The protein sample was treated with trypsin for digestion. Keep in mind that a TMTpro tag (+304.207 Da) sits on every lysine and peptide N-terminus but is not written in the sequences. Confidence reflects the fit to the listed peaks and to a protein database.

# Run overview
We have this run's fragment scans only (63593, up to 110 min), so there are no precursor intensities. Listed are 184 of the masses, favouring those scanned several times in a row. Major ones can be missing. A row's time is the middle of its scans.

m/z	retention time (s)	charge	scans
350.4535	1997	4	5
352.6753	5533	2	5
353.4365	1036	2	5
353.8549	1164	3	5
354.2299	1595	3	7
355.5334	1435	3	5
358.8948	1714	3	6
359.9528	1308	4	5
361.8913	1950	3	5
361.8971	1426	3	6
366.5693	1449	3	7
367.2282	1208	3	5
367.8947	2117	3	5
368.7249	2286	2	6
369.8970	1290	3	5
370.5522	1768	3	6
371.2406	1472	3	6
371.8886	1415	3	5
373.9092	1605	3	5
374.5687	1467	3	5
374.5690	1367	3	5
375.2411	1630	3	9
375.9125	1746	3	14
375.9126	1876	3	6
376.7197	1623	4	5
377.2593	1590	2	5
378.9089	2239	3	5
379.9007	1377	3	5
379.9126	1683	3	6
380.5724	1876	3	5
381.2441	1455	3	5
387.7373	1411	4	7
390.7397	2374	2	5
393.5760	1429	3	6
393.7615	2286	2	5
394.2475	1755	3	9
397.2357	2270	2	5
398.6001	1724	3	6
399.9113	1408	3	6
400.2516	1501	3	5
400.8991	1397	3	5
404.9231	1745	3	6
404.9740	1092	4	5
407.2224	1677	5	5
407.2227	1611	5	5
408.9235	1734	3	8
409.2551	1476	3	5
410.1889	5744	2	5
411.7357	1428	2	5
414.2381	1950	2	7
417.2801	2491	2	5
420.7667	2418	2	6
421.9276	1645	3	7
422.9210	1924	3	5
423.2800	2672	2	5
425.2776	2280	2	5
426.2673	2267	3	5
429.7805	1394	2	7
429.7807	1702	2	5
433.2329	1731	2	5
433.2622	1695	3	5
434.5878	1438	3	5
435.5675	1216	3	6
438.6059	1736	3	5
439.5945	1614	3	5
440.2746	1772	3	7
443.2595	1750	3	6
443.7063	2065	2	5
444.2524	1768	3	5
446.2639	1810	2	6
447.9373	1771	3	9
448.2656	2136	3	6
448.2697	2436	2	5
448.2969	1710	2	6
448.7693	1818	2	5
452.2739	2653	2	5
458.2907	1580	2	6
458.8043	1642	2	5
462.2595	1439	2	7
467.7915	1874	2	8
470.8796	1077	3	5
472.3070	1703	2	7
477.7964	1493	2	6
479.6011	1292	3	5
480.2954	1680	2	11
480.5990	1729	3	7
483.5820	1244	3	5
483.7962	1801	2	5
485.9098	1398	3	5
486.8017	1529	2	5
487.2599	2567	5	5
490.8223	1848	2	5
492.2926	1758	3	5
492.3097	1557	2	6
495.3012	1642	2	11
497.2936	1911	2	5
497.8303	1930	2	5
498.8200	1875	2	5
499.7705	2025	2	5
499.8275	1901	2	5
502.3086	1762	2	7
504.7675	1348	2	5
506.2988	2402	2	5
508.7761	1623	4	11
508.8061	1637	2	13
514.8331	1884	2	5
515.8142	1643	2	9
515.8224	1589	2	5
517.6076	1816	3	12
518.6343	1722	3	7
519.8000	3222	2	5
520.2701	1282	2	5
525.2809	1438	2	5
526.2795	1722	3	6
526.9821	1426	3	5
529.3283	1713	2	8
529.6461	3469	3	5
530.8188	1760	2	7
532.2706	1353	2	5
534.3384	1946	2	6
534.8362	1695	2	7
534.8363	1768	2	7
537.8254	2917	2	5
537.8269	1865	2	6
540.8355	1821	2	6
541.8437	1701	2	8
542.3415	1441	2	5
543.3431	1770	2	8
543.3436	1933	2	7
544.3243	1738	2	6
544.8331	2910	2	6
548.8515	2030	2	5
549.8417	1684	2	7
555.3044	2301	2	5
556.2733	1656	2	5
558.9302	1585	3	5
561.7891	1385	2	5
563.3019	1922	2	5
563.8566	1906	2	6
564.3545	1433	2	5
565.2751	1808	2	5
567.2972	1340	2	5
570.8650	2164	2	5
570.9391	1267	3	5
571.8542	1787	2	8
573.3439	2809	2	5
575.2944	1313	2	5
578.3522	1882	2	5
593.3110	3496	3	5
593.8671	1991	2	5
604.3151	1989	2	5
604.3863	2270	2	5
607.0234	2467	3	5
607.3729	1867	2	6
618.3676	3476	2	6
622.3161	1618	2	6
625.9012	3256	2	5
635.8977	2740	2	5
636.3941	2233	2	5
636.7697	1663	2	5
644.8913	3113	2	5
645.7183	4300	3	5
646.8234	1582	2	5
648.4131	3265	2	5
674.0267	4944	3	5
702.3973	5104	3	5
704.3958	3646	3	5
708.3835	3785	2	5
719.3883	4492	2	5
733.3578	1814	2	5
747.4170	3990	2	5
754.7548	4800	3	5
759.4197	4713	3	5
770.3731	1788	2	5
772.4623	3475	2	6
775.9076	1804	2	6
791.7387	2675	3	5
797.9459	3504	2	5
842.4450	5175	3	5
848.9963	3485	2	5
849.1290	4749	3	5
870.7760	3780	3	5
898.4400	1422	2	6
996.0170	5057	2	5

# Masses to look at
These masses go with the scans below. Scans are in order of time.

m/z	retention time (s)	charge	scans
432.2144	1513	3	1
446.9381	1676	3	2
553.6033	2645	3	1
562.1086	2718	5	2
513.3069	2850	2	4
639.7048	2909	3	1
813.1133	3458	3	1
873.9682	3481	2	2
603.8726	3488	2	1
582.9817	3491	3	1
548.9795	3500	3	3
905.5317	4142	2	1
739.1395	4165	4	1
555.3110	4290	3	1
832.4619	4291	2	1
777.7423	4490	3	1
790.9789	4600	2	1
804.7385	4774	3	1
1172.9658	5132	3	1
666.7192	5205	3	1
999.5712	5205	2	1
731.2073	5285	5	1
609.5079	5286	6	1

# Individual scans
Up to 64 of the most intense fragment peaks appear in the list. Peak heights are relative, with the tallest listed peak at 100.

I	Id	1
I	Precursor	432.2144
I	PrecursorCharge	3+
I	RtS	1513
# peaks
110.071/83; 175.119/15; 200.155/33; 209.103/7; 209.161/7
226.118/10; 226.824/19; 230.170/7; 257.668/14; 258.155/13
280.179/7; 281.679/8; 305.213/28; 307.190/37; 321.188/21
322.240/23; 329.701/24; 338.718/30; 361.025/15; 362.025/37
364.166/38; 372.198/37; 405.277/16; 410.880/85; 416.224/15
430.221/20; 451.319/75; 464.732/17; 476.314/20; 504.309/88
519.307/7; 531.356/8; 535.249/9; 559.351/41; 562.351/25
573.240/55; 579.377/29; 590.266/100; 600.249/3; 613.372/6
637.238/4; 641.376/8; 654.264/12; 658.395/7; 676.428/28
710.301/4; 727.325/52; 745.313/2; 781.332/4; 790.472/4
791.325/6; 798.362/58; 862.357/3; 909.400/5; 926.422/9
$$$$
Peaks accounted for: 175.12 y1, 654.26 y4, 791.33 y5, 862.36 y6, 504.31 b2, 321.19 b3(2+), 430.22 b4(2+), 258.16 y2-CH4SO, 372.20 y3-CH4SO, 590.27 y4-CH4SO, 637.24 y4-NH3, 727.33 y5-CH4SO, 798.36 y6-CH4SO, 405.28 a1, 476.31 a2, 613.37 a3, 410.88 p-CH4SO(3+), 110.07 immonium H, 305.21 cleaved tag
Candidate sequences:
1. QAHW[Dioxidation]NM[Oxidation]R (fairly high, 90%)

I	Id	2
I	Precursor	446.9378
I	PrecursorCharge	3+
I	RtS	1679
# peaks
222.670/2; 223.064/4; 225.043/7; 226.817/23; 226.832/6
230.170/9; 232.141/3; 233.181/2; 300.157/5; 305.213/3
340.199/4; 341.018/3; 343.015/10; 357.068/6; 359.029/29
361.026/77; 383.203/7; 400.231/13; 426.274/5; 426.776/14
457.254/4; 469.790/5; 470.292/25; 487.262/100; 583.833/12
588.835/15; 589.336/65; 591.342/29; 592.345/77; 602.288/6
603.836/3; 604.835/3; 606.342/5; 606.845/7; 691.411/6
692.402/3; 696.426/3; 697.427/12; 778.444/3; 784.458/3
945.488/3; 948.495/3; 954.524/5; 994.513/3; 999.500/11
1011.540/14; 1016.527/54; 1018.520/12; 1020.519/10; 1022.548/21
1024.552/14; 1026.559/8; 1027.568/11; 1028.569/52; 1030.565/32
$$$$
Peaks accounted for: 232.14 y2, 400.23 y4, 487.26 y5, 602.29 y6, 426.78 b2(2+), 470.29 b3(2+), 383.20 y4-NH3, 305.21 cleaved tag
Candidate sequences:
1. KDSPAGR (fairly high, 95%)

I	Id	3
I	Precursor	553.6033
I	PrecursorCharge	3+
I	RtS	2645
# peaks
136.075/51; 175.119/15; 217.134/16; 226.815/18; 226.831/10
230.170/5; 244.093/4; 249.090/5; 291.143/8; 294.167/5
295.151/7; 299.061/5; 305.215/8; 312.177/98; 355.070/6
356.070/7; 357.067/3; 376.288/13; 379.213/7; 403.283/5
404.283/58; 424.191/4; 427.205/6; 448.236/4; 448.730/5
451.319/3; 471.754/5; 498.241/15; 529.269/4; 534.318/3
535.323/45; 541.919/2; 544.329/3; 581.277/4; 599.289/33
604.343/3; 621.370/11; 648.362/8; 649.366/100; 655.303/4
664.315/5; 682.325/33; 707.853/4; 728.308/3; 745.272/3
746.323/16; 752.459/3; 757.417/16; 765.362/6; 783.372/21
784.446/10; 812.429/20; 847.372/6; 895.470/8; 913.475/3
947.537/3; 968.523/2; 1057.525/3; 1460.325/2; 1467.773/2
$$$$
Peaks accounted for: 175.12 y1, 312.18 y2, 427.21 y3, 498.24 y4, 599.29 y5, 746.32 y6, 847.37 y7, 424.19 y7(2+), 404.28 b1, 535.32 b2, 649.37 b3, 812.43 b4, 913.48 b5, 294.17 y2-H2O, 295.15 y2-NH3, 581.28 y5-H2O, 291.14 y5-H2O(2+), 682.33 y6-CH4SO, 728.31 y6-H2O, 783.37 y7-CH4SO, 895.47 b5-H2O, 376.29 a1, 621.37 a3, 249.09 internal-TM[Oxidation], 136.08 immonium Y, 305.22 cleaved tag
Candidate sequences:
1. VMNYTM[Oxidation]TADHR (high, 99%)

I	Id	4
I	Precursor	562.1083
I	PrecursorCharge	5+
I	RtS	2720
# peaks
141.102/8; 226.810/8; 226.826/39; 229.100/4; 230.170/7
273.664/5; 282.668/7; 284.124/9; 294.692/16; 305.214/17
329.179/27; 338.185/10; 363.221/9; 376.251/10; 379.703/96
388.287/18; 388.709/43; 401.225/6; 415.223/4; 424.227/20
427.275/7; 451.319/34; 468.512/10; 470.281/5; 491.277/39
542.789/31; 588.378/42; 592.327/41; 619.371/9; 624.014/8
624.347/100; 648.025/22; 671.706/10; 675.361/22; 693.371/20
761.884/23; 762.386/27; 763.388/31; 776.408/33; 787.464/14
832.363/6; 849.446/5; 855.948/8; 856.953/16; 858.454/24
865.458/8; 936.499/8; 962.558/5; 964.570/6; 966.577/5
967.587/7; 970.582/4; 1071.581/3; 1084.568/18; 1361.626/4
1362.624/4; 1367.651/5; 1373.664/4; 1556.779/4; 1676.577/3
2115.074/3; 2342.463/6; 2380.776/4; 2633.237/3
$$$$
Peaks accounted for: 451.32 y1, 588.38 y2, 294.69 y2(2+), 363.22 y3(2+), 1084.57 y6, 542.79 y6(2+), 624.35 y11(3+), 648.03 y12(3+), 671.71 y13(3+), 376.25 b1, 491.28 b2, 592.33 b3, 693.37 b4, 865.46 b6, 936.50 b7, 675.36 b4-H2O, 776.41 b5-H2O, 229.10 internal-PM, 284.12 internal-PAD, 619.37 internal-DAK, 787.46 internal-PADAK, 305.21 cleaved tag
Candidate sequences:
1. ADTTTAAPADAKPMMHHK (high, 99%)

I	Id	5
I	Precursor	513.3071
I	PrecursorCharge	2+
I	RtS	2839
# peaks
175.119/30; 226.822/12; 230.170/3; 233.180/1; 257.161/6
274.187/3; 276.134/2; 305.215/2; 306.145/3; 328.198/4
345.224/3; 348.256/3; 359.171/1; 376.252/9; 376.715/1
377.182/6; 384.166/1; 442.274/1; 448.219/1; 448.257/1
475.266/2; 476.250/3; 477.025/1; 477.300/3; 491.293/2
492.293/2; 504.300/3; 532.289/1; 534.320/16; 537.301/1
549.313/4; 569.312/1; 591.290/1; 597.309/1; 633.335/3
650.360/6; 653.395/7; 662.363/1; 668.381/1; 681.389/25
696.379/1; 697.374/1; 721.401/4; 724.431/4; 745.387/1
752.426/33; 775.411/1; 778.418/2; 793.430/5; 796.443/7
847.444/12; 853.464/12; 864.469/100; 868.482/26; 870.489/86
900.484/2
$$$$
Peaks accounted for: 175.12 y1, 274.19 y2, 345.22 y3, 492.29 y4, 549.31 y5, 650.36 y6, 376.25 b1, 477.30 b2, 534.32 b3, 681.39 b4, 752.43 b5, 257.16 y2-NH3, 328.20 y3-NH3, 475.27 y4-NH3, 532.29 y5-NH3, 633.34 y6-NH3, 348.26 a1, 653.40 a4, 724.43 a5, 504.30 p-H2O(2+), 276.13 internal-GFA, 306.15 internal-TGF, 377.18 internal-TGFA, 305.22 cleaved tag
Candidate sequences:
1. ATGFAVR (high, 99%)

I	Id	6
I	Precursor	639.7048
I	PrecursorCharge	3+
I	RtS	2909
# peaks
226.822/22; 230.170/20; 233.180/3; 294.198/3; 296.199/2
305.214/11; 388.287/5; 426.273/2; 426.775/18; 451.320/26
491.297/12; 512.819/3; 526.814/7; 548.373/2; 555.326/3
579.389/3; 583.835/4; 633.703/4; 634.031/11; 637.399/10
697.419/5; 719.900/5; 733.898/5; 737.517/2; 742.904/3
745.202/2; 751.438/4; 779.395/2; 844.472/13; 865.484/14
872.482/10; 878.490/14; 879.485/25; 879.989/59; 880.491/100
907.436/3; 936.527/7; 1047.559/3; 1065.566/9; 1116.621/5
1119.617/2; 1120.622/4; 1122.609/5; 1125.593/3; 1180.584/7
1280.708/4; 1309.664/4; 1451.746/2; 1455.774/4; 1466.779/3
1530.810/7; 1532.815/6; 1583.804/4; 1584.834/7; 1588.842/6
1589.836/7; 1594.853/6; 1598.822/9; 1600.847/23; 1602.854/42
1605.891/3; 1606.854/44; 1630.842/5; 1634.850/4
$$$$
Peaks accounted for: 451.32 y1, 637.40 y2, 751.44 y3, 865.48 y5, 936.53 y6, 1065.57 y7, 1180.58 y8, 737.52 b1, 426.78 b2(2+), 491.30 b3(2+), 526.81 b4(2+), 555.33 b5(2+), 583.84 b6(2+), 1280.71 b7, 1466.78 b8, 733.90 b8(2+), 1047.56 y7-H2O, 633.70 p-H2O(3+), 634.03 p-NH3(3+), 305.21 cleaved tag
Candidate sequences:
1. KDEAGGNWK (high, 99%)

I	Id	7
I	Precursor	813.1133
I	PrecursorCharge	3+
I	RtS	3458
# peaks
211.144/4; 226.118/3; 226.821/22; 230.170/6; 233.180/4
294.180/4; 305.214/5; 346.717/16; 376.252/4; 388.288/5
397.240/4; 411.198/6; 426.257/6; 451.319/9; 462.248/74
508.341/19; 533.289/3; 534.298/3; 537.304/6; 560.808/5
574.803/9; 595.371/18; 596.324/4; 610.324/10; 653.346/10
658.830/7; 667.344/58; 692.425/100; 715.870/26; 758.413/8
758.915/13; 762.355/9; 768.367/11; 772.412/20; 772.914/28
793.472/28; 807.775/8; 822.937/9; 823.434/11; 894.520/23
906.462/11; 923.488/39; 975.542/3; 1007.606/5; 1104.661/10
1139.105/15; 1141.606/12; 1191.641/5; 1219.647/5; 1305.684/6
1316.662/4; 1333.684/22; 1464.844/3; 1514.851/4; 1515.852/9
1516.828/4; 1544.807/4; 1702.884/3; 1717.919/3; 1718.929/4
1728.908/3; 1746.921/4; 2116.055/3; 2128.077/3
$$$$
Peaks accounted for: 451.32 y1, 508.34 y2, 595.37 y3, 692.43 y4, 346.72 y4(2+), 793.47 y5, 397.24 y5(2+), 894.52 y6, 1007.61 y7, 1104.66 y8, 1514.85 y12, 376.25 b1, 923.49 b5, 462.25 b5(2+), 574.80 b7(2+), 1219.65 b8, 610.32 b8(2+), 1333.68 b9, 667.34 b9(2+), 715.87 b10(2+), 772.41 b11(2+), 822.94 b12(2+), 906.46 b5-NH3, 1316.66 b9-NH3, 658.83 b9-NH3(2+), 1191.64 a8, 1305.68 a9, 211.14 internal-PL, 226.12 internal-PQ, 411.20 internal-PQAN, 305.21 cleaved tag, 772.91 b11(2+) 13C, 823.43 b12(2+) 13C
Candidate sequences:
1. AFREDPQANPLTTPSGK (high, 99%)

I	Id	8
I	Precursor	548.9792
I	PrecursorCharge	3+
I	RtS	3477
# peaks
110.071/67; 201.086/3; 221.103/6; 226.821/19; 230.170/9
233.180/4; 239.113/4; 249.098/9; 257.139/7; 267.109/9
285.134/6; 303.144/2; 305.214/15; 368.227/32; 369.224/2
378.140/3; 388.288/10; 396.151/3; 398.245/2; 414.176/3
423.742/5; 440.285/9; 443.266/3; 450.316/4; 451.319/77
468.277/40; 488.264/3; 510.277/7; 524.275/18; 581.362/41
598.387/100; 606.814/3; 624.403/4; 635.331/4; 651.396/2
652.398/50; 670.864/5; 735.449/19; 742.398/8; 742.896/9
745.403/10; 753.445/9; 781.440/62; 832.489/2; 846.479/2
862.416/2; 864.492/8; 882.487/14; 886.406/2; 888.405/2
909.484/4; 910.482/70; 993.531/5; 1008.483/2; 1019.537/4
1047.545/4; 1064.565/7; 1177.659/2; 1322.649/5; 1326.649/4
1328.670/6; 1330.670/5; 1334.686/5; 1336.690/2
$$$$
Peaks accounted for: 451.32 y1, 598.39 y2, 735.45 y3, 368.23 y3(2+), 864.49 y4, 993.53 y5, 1064.57 y6, 1177.66 y7, 468.28 b1, 581.36 b2, 652.40 b3, 781.44 b4, 910.48 b5, 1047.55 b6, 524.28 b6(2+), 846.48 y4-H2O, 423.74 y4-H2O(2+), 488.26 y5-H2O(2+), 440.29 a1, 624.40 a3, 753.45 a4, 882.49 a5, 201.09 internal-AE, 239.11 internal-EH-CO, 249.10 internal-EH-H2O, 257.14 internal-HF-CO, 267.11 internal-EH, 285.13 internal-HF, 378.14 internal-EEH-H2O, 396.15 internal-EEH, 414.18 internal-EHF, 110.07 immonium H, 305.21 cleaved tag
Candidate sequences:
1. YLAEEHFK (high, 99%)

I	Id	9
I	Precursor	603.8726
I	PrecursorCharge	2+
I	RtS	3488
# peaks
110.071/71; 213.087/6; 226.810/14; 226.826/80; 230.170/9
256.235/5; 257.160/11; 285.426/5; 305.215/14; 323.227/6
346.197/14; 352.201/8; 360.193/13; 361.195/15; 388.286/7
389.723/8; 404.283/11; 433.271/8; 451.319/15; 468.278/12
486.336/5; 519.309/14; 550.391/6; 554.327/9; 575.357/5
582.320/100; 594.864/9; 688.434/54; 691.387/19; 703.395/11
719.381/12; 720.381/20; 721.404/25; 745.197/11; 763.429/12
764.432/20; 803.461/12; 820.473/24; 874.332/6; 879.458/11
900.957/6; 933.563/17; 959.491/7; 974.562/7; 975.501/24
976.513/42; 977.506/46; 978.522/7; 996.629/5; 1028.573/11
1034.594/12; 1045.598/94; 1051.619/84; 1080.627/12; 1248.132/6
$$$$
Peaks accounted for: 486.34 y4, 688.43 y6, 803.46 y7, 404.28 b1, 519.31 b2, 721.40 b4, 820.47 b5, 933.56 b6, 257.16 y2-NH3, 703.40 b4-H2O, 594.86 p-H2O(2+), 305.22 cleaved tag
Candidate sequences:
1. VDTTVLVR (high, 99%)

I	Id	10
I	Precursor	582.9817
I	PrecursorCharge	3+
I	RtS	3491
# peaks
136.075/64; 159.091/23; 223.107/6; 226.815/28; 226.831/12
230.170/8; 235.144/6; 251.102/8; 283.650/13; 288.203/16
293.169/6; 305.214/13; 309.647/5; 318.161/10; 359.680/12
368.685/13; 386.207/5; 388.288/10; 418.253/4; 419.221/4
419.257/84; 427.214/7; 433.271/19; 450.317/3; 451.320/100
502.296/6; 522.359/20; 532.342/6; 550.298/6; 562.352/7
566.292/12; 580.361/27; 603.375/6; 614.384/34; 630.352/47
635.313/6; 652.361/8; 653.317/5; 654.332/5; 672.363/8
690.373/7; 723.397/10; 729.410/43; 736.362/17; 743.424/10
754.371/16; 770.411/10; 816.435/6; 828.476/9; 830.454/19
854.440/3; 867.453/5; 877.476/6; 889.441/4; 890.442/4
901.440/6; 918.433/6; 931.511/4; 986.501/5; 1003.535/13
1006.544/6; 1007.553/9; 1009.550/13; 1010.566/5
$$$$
Peaks accounted for: 451.32 y1, 580.36 y2, 743.42 y3, 830.45 y4, 931.51 y5, 419.26 b1, 630.35 b3, 816.44 b4, 562.35 y2-H2O, 986.50 b6-H2O, 223.11 internal-SY-CO, 251.10 internal-SY, 136.08 immonium Y, 159.09 immonium W, 305.21 cleaved tag
Candidate sequences:
1. NPNWTSYEK (high, 99%)

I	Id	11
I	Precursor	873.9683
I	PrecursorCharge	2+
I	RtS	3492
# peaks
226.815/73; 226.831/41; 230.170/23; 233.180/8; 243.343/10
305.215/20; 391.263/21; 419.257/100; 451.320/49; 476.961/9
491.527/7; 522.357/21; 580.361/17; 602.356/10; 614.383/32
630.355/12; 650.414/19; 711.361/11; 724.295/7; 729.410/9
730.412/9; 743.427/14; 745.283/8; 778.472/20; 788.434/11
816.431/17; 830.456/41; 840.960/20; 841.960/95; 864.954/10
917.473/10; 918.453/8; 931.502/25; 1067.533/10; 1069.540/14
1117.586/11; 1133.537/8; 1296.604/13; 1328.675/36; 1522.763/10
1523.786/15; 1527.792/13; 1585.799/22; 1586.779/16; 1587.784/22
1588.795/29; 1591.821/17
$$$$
Same neutral mass as scan 10, at another charge and at about the same time. Shared peaks include that scan's b1, b3, b4, y1, y2, y3, y4 and y5.
Peaks accounted for: 451.32 y1, 580.36 y2, 743.43 y3, 830.46 y4, 931.50 y5, 1117.59 y6, 1328.68 y8, 419.26 b1, 630.36 b3, 816.43 b4, 917.47 b5, 1296.60 b8, 391.26 a1, 602.36 a3, 788.43 a4, 864.95 p-H2O(2+), 305.22 cleaved tag
Candidate sequences:
1. NPNWTSYEK (high, 99%)

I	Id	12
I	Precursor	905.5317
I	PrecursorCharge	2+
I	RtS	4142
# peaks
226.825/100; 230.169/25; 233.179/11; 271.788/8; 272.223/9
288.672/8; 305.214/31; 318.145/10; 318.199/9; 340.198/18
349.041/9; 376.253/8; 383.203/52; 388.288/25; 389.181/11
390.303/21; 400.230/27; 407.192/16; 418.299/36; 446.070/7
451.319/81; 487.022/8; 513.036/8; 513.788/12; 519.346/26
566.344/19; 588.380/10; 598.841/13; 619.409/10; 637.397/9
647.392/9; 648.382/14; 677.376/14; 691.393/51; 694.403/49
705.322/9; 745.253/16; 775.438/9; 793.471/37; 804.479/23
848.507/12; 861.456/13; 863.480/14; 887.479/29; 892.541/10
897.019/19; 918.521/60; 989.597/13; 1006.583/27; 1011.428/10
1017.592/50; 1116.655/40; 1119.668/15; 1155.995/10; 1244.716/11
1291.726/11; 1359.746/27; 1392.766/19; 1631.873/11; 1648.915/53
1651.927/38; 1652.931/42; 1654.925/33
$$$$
Peaks accounted for: 451.32 y1, 566.34 y2, 694.40 y3, 793.47 y4, 892.54 y5, 1006.58 y6, 1119.67 y7, 1291.73 y9, 1392.77 y10, 418.30 b1, 519.35 b2, 691.39 b4, 804.48 b5, 918.52 b6, 1017.59 b7, 1116.66 b8, 1244.72 b9, 1359.75 b10, 677.38 y3-NH3, 390.30 a1, 989.60 a7, 897.02 p-NH3(2+), 305.21 cleaved tag
Candidate sequences:
1. LTGDLNVVQDK (high, 99%)

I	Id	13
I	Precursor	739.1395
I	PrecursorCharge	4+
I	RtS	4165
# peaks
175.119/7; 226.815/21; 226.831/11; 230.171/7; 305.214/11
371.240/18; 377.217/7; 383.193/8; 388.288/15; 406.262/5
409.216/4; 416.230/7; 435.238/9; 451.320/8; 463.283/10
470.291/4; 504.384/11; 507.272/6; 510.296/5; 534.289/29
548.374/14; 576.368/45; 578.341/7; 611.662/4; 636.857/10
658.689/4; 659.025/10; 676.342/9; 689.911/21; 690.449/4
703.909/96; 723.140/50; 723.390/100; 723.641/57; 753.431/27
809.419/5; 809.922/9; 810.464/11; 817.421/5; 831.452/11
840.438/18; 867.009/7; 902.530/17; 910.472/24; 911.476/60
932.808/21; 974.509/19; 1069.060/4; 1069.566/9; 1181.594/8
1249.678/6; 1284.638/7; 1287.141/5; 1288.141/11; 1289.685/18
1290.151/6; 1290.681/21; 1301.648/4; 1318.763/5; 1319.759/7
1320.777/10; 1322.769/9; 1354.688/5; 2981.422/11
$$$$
Peaks accounted for: 175.12 y1, 435.24 y3, 817.42 y7, 409.22 y7(2+), 507.27 b2, 470.29 b3(2+), 636.86 b6(2+), 534.29 b9(3+), 658.69 b12(3+), 1069.06 b13(2+), 840.44 b17(3+), 371.24 y3-CH4SO, 377.22 y7-CH4SO(2+), 1289.69 y11-CH4SO, 723.14 p-CH4SO(4+), 305.21 cleaved tag, 723.39 p-CH4SO(4+) 13C, 723.64 p-CH4SO(4+) 13C2, 1069.57 b13(2+) 13C, 1290.68 y11-CH4SO 13C
Candidate sequences:
1. SDKFGEGRDPYLYPGLDIM[Oxidation]R (fairly high, 90%)

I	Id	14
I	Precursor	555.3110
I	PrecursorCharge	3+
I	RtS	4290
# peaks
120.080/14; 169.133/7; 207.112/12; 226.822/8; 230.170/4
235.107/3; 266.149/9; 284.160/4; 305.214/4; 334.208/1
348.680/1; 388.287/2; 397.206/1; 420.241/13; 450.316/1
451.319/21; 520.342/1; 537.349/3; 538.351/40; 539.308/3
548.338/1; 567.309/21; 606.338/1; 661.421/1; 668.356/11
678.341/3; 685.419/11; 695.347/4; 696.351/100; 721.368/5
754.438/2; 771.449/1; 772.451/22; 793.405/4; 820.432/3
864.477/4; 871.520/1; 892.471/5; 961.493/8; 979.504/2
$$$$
Peaks accounted for: 451.32 y1, 538.35 y2, 685.42 y3, 772.45 y4, 871.52 y5, 420.24 b1, 567.31 b2, 696.35 b3, 793.41 b4, 892.47 b5, 979.50 b6, 520.34 y2-H2O, 334.21 y3-H2O(2+), 754.44 y4-H2O, 678.34 b3-H2O, 961.49 b6-H2O, 668.36 a3, 864.48 a5, 207.11 internal-SF-CO, 235.11 internal-SF, 266.15 internal-PVS-H2O, 284.16 internal-PVS, 120.08 immonium F, 305.21 cleaved tag
Candidate sequences:
1. DFEPVSFSK (high, 99%)

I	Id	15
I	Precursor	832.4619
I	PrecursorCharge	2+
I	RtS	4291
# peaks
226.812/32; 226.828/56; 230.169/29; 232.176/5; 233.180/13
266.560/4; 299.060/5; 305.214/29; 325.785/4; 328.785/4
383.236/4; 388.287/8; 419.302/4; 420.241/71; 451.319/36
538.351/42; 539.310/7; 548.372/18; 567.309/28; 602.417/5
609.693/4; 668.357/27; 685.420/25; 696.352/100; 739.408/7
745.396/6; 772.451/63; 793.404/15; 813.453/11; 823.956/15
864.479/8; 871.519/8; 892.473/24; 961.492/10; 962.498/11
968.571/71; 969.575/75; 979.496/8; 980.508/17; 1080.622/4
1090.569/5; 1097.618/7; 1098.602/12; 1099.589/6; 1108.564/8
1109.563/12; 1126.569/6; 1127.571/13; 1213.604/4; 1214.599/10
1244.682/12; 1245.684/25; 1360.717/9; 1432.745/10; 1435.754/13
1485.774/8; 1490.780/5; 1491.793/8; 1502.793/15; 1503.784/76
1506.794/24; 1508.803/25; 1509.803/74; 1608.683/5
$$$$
Same neutral mass as scan 14, at another charge and at about the same time. The peaks in common include that scan's b4, b5, b6, y1, y2, y3, y4 and y5.
Peaks accounted for: 451.32 y1, 538.35 y2, 685.42 y3, 772.45 y4, 871.52 y5, 968.57 y6, 1097.62 y7, 1244.68 y8, 420.24 b1, 567.31 b2, 696.35 b3, 793.40 b4, 892.47 b5, 979.50 b6, 1126.57 b7, 1213.60 b8, 961.49 b6-H2O, 1108.56 b7-H2O, 539.31 a2, 668.36 a3, 864.48 a5, 823.96 p-NH3(2+), 305.21 cleaved tag, 962.50 b6-H2O 13C, 969.58 y6 13C
Candidate sequences:
1. DFEPVSFSK (high, 99%)

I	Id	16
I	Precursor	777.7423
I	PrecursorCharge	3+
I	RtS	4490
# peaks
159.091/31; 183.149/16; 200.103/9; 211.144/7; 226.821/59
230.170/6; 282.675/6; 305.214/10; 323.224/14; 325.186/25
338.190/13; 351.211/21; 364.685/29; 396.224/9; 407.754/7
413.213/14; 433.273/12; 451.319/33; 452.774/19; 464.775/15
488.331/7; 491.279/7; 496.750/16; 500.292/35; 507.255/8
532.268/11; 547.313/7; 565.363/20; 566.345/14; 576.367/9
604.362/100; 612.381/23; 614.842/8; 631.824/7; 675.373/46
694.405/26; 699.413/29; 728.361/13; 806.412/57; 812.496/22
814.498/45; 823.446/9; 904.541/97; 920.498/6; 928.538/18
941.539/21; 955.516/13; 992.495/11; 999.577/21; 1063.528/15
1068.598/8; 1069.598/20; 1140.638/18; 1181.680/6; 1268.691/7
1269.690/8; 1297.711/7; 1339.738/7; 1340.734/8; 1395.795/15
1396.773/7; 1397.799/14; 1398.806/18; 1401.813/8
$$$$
Peaks accounted for: 612.38 y5, 699.41 y6, 812.50 y7, 941.54 y8, 1069.60 y9, 1140.64 y10, 1268.69 y11, 1339.74 y12, 433.27 b1, 547.31 b2, 675.37 b3, 806.41 b4, 992.50 b5, 1063.53 b6, 325.19 internal-PQV, 159.09 immonium W, 305.21 cleaved tag, 1269.69 y11 13C, 1340.73 y12 13C
Candidate sequences:
1. QNQMWAQAQELSPQVIR (high, 99%)
Probably co-isolated: EGLPINAQTSIPLENK [z=3] - 451.32 y1, 491.28 b2, 565.36 y2, 604.36 b3, 694.41 y3, 814.50 b5, 904.54 y5, 928.54 b6, 999.58 b7

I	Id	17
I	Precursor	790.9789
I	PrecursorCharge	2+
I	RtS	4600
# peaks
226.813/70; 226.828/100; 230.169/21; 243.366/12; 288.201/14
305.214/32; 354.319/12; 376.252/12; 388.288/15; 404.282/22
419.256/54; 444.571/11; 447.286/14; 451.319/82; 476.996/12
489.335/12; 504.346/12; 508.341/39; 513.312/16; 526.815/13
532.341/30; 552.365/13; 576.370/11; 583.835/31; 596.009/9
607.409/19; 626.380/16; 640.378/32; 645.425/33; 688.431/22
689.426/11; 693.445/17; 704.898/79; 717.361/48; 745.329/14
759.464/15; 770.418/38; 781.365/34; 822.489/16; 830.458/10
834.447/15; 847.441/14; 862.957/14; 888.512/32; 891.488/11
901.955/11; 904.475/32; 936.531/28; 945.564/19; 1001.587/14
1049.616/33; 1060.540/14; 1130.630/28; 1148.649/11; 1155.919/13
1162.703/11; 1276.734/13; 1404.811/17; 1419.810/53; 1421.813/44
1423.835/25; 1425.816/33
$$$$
Peaks accounted for: 451.32 y1, 693.45 y3, 822.49 y4, 936.53 y5, 1049.62 y6, 1162.70 y7, 419.26 b1, 532.34 b2, 645.43 b3, 759.46 b4, 888.51 b5, 1001.59 b6, 1130.63 b7, 504.35 a2, 305.21 cleaved tag
Candidate sequences:
1. NILNELQ[Deamidated]K (high, 99%)

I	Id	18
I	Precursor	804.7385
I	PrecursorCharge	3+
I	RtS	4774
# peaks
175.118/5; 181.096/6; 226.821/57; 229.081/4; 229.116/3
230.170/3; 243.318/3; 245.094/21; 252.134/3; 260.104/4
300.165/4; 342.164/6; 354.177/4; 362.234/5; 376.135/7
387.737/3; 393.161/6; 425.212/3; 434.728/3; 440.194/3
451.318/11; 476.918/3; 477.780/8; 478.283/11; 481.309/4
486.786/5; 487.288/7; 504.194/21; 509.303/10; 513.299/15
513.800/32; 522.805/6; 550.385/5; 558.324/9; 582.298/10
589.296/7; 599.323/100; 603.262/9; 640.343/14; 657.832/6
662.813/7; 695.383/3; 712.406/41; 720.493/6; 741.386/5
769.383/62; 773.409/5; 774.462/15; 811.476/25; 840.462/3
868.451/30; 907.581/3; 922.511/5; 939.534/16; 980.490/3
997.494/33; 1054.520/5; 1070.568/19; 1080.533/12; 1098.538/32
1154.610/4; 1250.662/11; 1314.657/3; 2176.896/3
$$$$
Peaks accounted for: 175.12 y1, 599.32 y7, 300.17 y7(2+), 712.41 y8, 811.48 y9, 939.53 y10, 1070.57 y11, 1314.66 y13, 657.83 y13(2+), 362.23 b1, 509.30 b2, 640.34 b3, 769.38 b4, 868.45 b5, 997.49 b6, 1098.54 b7, 582.30 y7-NH3, 695.38 y8-NH3, 922.51 y10-NH3, 1250.66 y13-CH4SO, 1080.53 b7-H2O, 481.31 a2, 741.39 a4, 840.46 a5, 229.12 internal-EV, 245.09 internal-PM[Oxidation], 260.10 internal-MQ, 354.18 internal-PGGAA, 376.14 internal-PM[Oxidation]M, 425.21 internal-PGGAAA, 504.19 internal-PM[Oxidation]MQ, 603.26 internal-PM[Oxidation]MQV
Candidate sequences:
1. GFMEVETPM[Oxidation]MQVIPGGAAAR (fairly high, 90%)
2. GFMEVETP[Oxidation]MMQVIPGGAAAR (very low, 5%)

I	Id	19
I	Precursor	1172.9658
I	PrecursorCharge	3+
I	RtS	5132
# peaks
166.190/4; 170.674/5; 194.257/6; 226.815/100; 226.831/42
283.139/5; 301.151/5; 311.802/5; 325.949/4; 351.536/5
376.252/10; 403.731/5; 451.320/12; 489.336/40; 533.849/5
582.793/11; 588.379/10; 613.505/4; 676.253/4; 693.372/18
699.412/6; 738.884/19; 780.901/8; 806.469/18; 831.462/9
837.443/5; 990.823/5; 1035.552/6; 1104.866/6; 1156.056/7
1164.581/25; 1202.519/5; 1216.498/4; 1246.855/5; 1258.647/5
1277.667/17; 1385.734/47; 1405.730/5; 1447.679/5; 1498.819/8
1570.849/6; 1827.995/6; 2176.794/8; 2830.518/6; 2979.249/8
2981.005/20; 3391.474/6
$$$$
Peaks accounted for: 451.32 y1, 588.38 y2, 831.46 y4, 1385.73 y10, 693.37 y10(2+), 1498.82 y11, 376.25 b1, 489.34 b2, 806.47 b5, 1035.55 b8, 1164.58 b9, 1277.67 b10, 1405.73 b11, 699.41 y3-NH3, 283.14 internal-QAT-H2O, 301.15 internal-QAT
Candidate sequences:
1. ALPGYGDGEIQATISGLALPGETVADQHK (fairly high, 90%)

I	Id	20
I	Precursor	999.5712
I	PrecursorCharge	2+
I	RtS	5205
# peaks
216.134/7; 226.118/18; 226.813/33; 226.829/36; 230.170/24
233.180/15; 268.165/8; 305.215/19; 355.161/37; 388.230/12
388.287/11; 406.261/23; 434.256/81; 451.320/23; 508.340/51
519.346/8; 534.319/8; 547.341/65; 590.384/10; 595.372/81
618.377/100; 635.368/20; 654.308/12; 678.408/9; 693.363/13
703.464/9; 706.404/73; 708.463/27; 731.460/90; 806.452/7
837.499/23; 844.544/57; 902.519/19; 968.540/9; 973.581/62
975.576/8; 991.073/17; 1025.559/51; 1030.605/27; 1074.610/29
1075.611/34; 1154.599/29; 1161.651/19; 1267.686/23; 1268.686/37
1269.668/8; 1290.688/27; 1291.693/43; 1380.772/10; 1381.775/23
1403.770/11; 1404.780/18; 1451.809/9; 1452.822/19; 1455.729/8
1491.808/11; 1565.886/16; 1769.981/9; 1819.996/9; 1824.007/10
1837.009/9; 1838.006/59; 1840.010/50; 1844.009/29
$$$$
Peaks accounted for: 451.32 y1, 508.34 y2, 595.37 y3, 708.46 y4, 837.50 y5, 968.54 y6, 1025.56 y7, 1154.60 y8, 1267.69 y9, 1380.77 y10, 1451.81 y11, 434.26 b1, 547.34 b2, 618.38 b3, 731.46 b4, 844.54 b5, 973.58 b6, 1030.61 b7, 1161.65 b8, 1290.69 b9, 1403.77 b10, 406.26 a1, 519.35 a2, 590.38 a3, 703.46 a4, 305.22 cleaved tag, 1404.78 b10 13C
Candidate sequences:
1. ELALLEGMEISGK (high, 99%)

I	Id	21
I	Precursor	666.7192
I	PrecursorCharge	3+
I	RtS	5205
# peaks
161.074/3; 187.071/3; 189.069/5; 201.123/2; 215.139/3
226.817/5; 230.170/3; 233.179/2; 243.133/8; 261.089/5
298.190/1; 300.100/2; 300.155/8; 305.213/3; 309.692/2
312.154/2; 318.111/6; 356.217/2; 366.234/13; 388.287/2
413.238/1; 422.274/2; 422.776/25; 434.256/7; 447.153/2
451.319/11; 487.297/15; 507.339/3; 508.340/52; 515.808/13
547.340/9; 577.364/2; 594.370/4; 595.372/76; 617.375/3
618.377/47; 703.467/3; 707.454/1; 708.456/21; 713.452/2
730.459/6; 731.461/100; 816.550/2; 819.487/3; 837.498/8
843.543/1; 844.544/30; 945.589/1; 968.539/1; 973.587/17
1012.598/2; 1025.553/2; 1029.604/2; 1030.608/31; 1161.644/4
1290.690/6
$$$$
The same neutral mass as scan 20, at another charge and at about the same time. The peaks in common include that scan's b9, y1, y2, y3, y4, y5, y6 and y7.
Peaks accounted for: 451.32 y1, 508.34 y2, 595.37 y3, 298.19 y3(2+), 708.46 y4, 837.50 y5, 968.54 y6, 1025.55 y7, 434.26 b1, 547.34 b2, 618.38 b3, 731.46 b4, 844.54 b5, 973.59 b6, 1030.61 b7, 1161.64 b8, 1290.69 b9, 577.36 y3-H2O, 819.49 y5-H2O, 713.45 b4-H2O, 1012.60 b7-H2O, 703.47 a4, 816.55 a5, 945.59 a6, 161.07 internal-GM-CO, 187.07 internal-EG, 189.07 internal-GM, 201.12 internal-IS, 215.14 internal-LE-CO, 243.13 internal-LE, 261.09 internal-ME, 300.10 internal-EGM-H2O, 300.16 internal-LEG, 318.11 internal-EGM, 356.22 internal-LLE, 413.24 internal-LLEG, 447.15 internal-EGME, 305.21 cleaved tag
Candidate sequences:
1. ELALLEGMEISGK (high, 99%)

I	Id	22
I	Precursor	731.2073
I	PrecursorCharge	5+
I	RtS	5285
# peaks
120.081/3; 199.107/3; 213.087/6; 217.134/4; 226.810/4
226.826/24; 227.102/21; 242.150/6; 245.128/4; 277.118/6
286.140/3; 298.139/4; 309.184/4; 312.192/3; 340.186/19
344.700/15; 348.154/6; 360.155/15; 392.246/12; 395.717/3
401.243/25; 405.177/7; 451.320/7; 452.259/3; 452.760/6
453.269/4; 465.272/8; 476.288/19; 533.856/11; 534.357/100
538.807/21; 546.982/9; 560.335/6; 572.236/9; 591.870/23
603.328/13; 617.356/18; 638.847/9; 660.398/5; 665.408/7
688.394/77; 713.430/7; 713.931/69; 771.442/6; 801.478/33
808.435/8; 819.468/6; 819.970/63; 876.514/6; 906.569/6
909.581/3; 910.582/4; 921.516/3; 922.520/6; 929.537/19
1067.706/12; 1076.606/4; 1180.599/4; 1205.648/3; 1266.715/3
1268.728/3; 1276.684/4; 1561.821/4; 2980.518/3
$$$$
Peaks accounted for: 451.32 y1, 1067.71 y4, 534.36 y4(2+), 591.87 y5(2+), 665.41 y6(2+), 713.93 y7(2+), 476.29 y7(3+), 771.44 y8(2+), 819.97 y9(2+), 546.98 y9(3+), 876.51 y10(2+), 392.25 b1, 560.34 b3, 617.36 b4, 688.39 b5, 801.48 b6, 929.54 b7, 1076.61 b8, 1205.65 b9, 1276.68 b10, 1561.82 b13, 660.40 a5, 199.11 internal-PE-CO, 213.09 internal-PD, 217.13 internal-PF-CO, 227.10 internal-PE, 242.15 internal-IQ, 245.13 internal-PF, 277.12 internal-FE, 286.14 internal-AVD, 298.14 internal-APE, 340.19 internal-PEI, 348.15 internal-FEA, 360.16 internal-DPF, 405.18 internal-QFE, 453.27 internal-PEII, 572.24 internal-PDPFD, 120.08 immonium F
Candidate sequences:
1. SPAGAIQFEAVDAPEIIPDPFDPSKK (high, 99%)

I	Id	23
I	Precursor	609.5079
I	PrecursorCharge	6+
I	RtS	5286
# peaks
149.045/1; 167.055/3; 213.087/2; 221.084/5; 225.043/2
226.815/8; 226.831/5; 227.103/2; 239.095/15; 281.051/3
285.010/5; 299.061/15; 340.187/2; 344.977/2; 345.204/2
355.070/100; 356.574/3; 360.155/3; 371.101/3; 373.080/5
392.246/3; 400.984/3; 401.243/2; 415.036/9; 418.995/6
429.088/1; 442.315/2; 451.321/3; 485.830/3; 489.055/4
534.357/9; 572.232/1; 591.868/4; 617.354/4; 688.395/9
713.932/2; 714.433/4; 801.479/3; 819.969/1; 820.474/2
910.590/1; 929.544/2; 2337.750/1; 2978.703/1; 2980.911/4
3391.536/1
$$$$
Same neutral mass as scan 22, at another charge and at about the same time. The peaks in common include scan 22's b5, b6, b7, y1, y4(2+), y5(2+), y7(2+) and y9(2+).
Peaks accounted for: 451.32 y1, 442.32 y2(2+), 485.83 y3(2+), 534.36 y4(2+), 356.57 y4(3+), 591.87 y5(2+), 713.93 y7(2+), 819.97 y9(2+), 392.25 b1, 617.35 b4, 688.40 b5, 801.48 b6, 929.54 b7, 820.47 y9(2+) 13C
Candidate sequences:
1. SPAGAIQFEAVDAPEIIPDPFDPSKK (fairly high, 90%)

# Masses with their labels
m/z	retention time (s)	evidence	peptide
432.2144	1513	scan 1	QAHW[Dioxidation]NM[Oxidation]R
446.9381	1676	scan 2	KDSPAGR
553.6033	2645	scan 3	VMNYTM[Oxidation]TADHR
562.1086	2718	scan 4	ADTTTAAPADAKPMMHHK
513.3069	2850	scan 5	ATGFAVR
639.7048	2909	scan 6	KDEAGGNWK
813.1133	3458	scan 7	AFREDPQANPLTTPSGK
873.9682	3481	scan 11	NPNWTSYEK
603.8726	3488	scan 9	VDTTVLVR
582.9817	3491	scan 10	NPNWTSYEK
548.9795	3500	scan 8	YLAEEHFK
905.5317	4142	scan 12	LTGDLNVVQDK
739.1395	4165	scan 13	SDKFGEGRDPYLYPGLDIM[Oxidation]R
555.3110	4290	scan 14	DFEPVSFSK
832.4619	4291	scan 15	DFEPVSFSK
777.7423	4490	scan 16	QNQMWAQAQELSPQVIR
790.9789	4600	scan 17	NILNELQ[Deamidated]K
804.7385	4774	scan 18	GFMEVETPM[Oxidation]MQVIPGGAAAR (site uncertain)
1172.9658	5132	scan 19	ALPGYGDGEIQATISGLALPGETVADQHK
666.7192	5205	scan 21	ELALLEGMEISGK
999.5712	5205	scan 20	ELALLEGMEISGK
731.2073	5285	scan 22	SPAGAIQFEAVDAPEIIPDPFDPSKK
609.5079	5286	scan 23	SPAGAIQFEAVDAPEIIPDPFDPSKK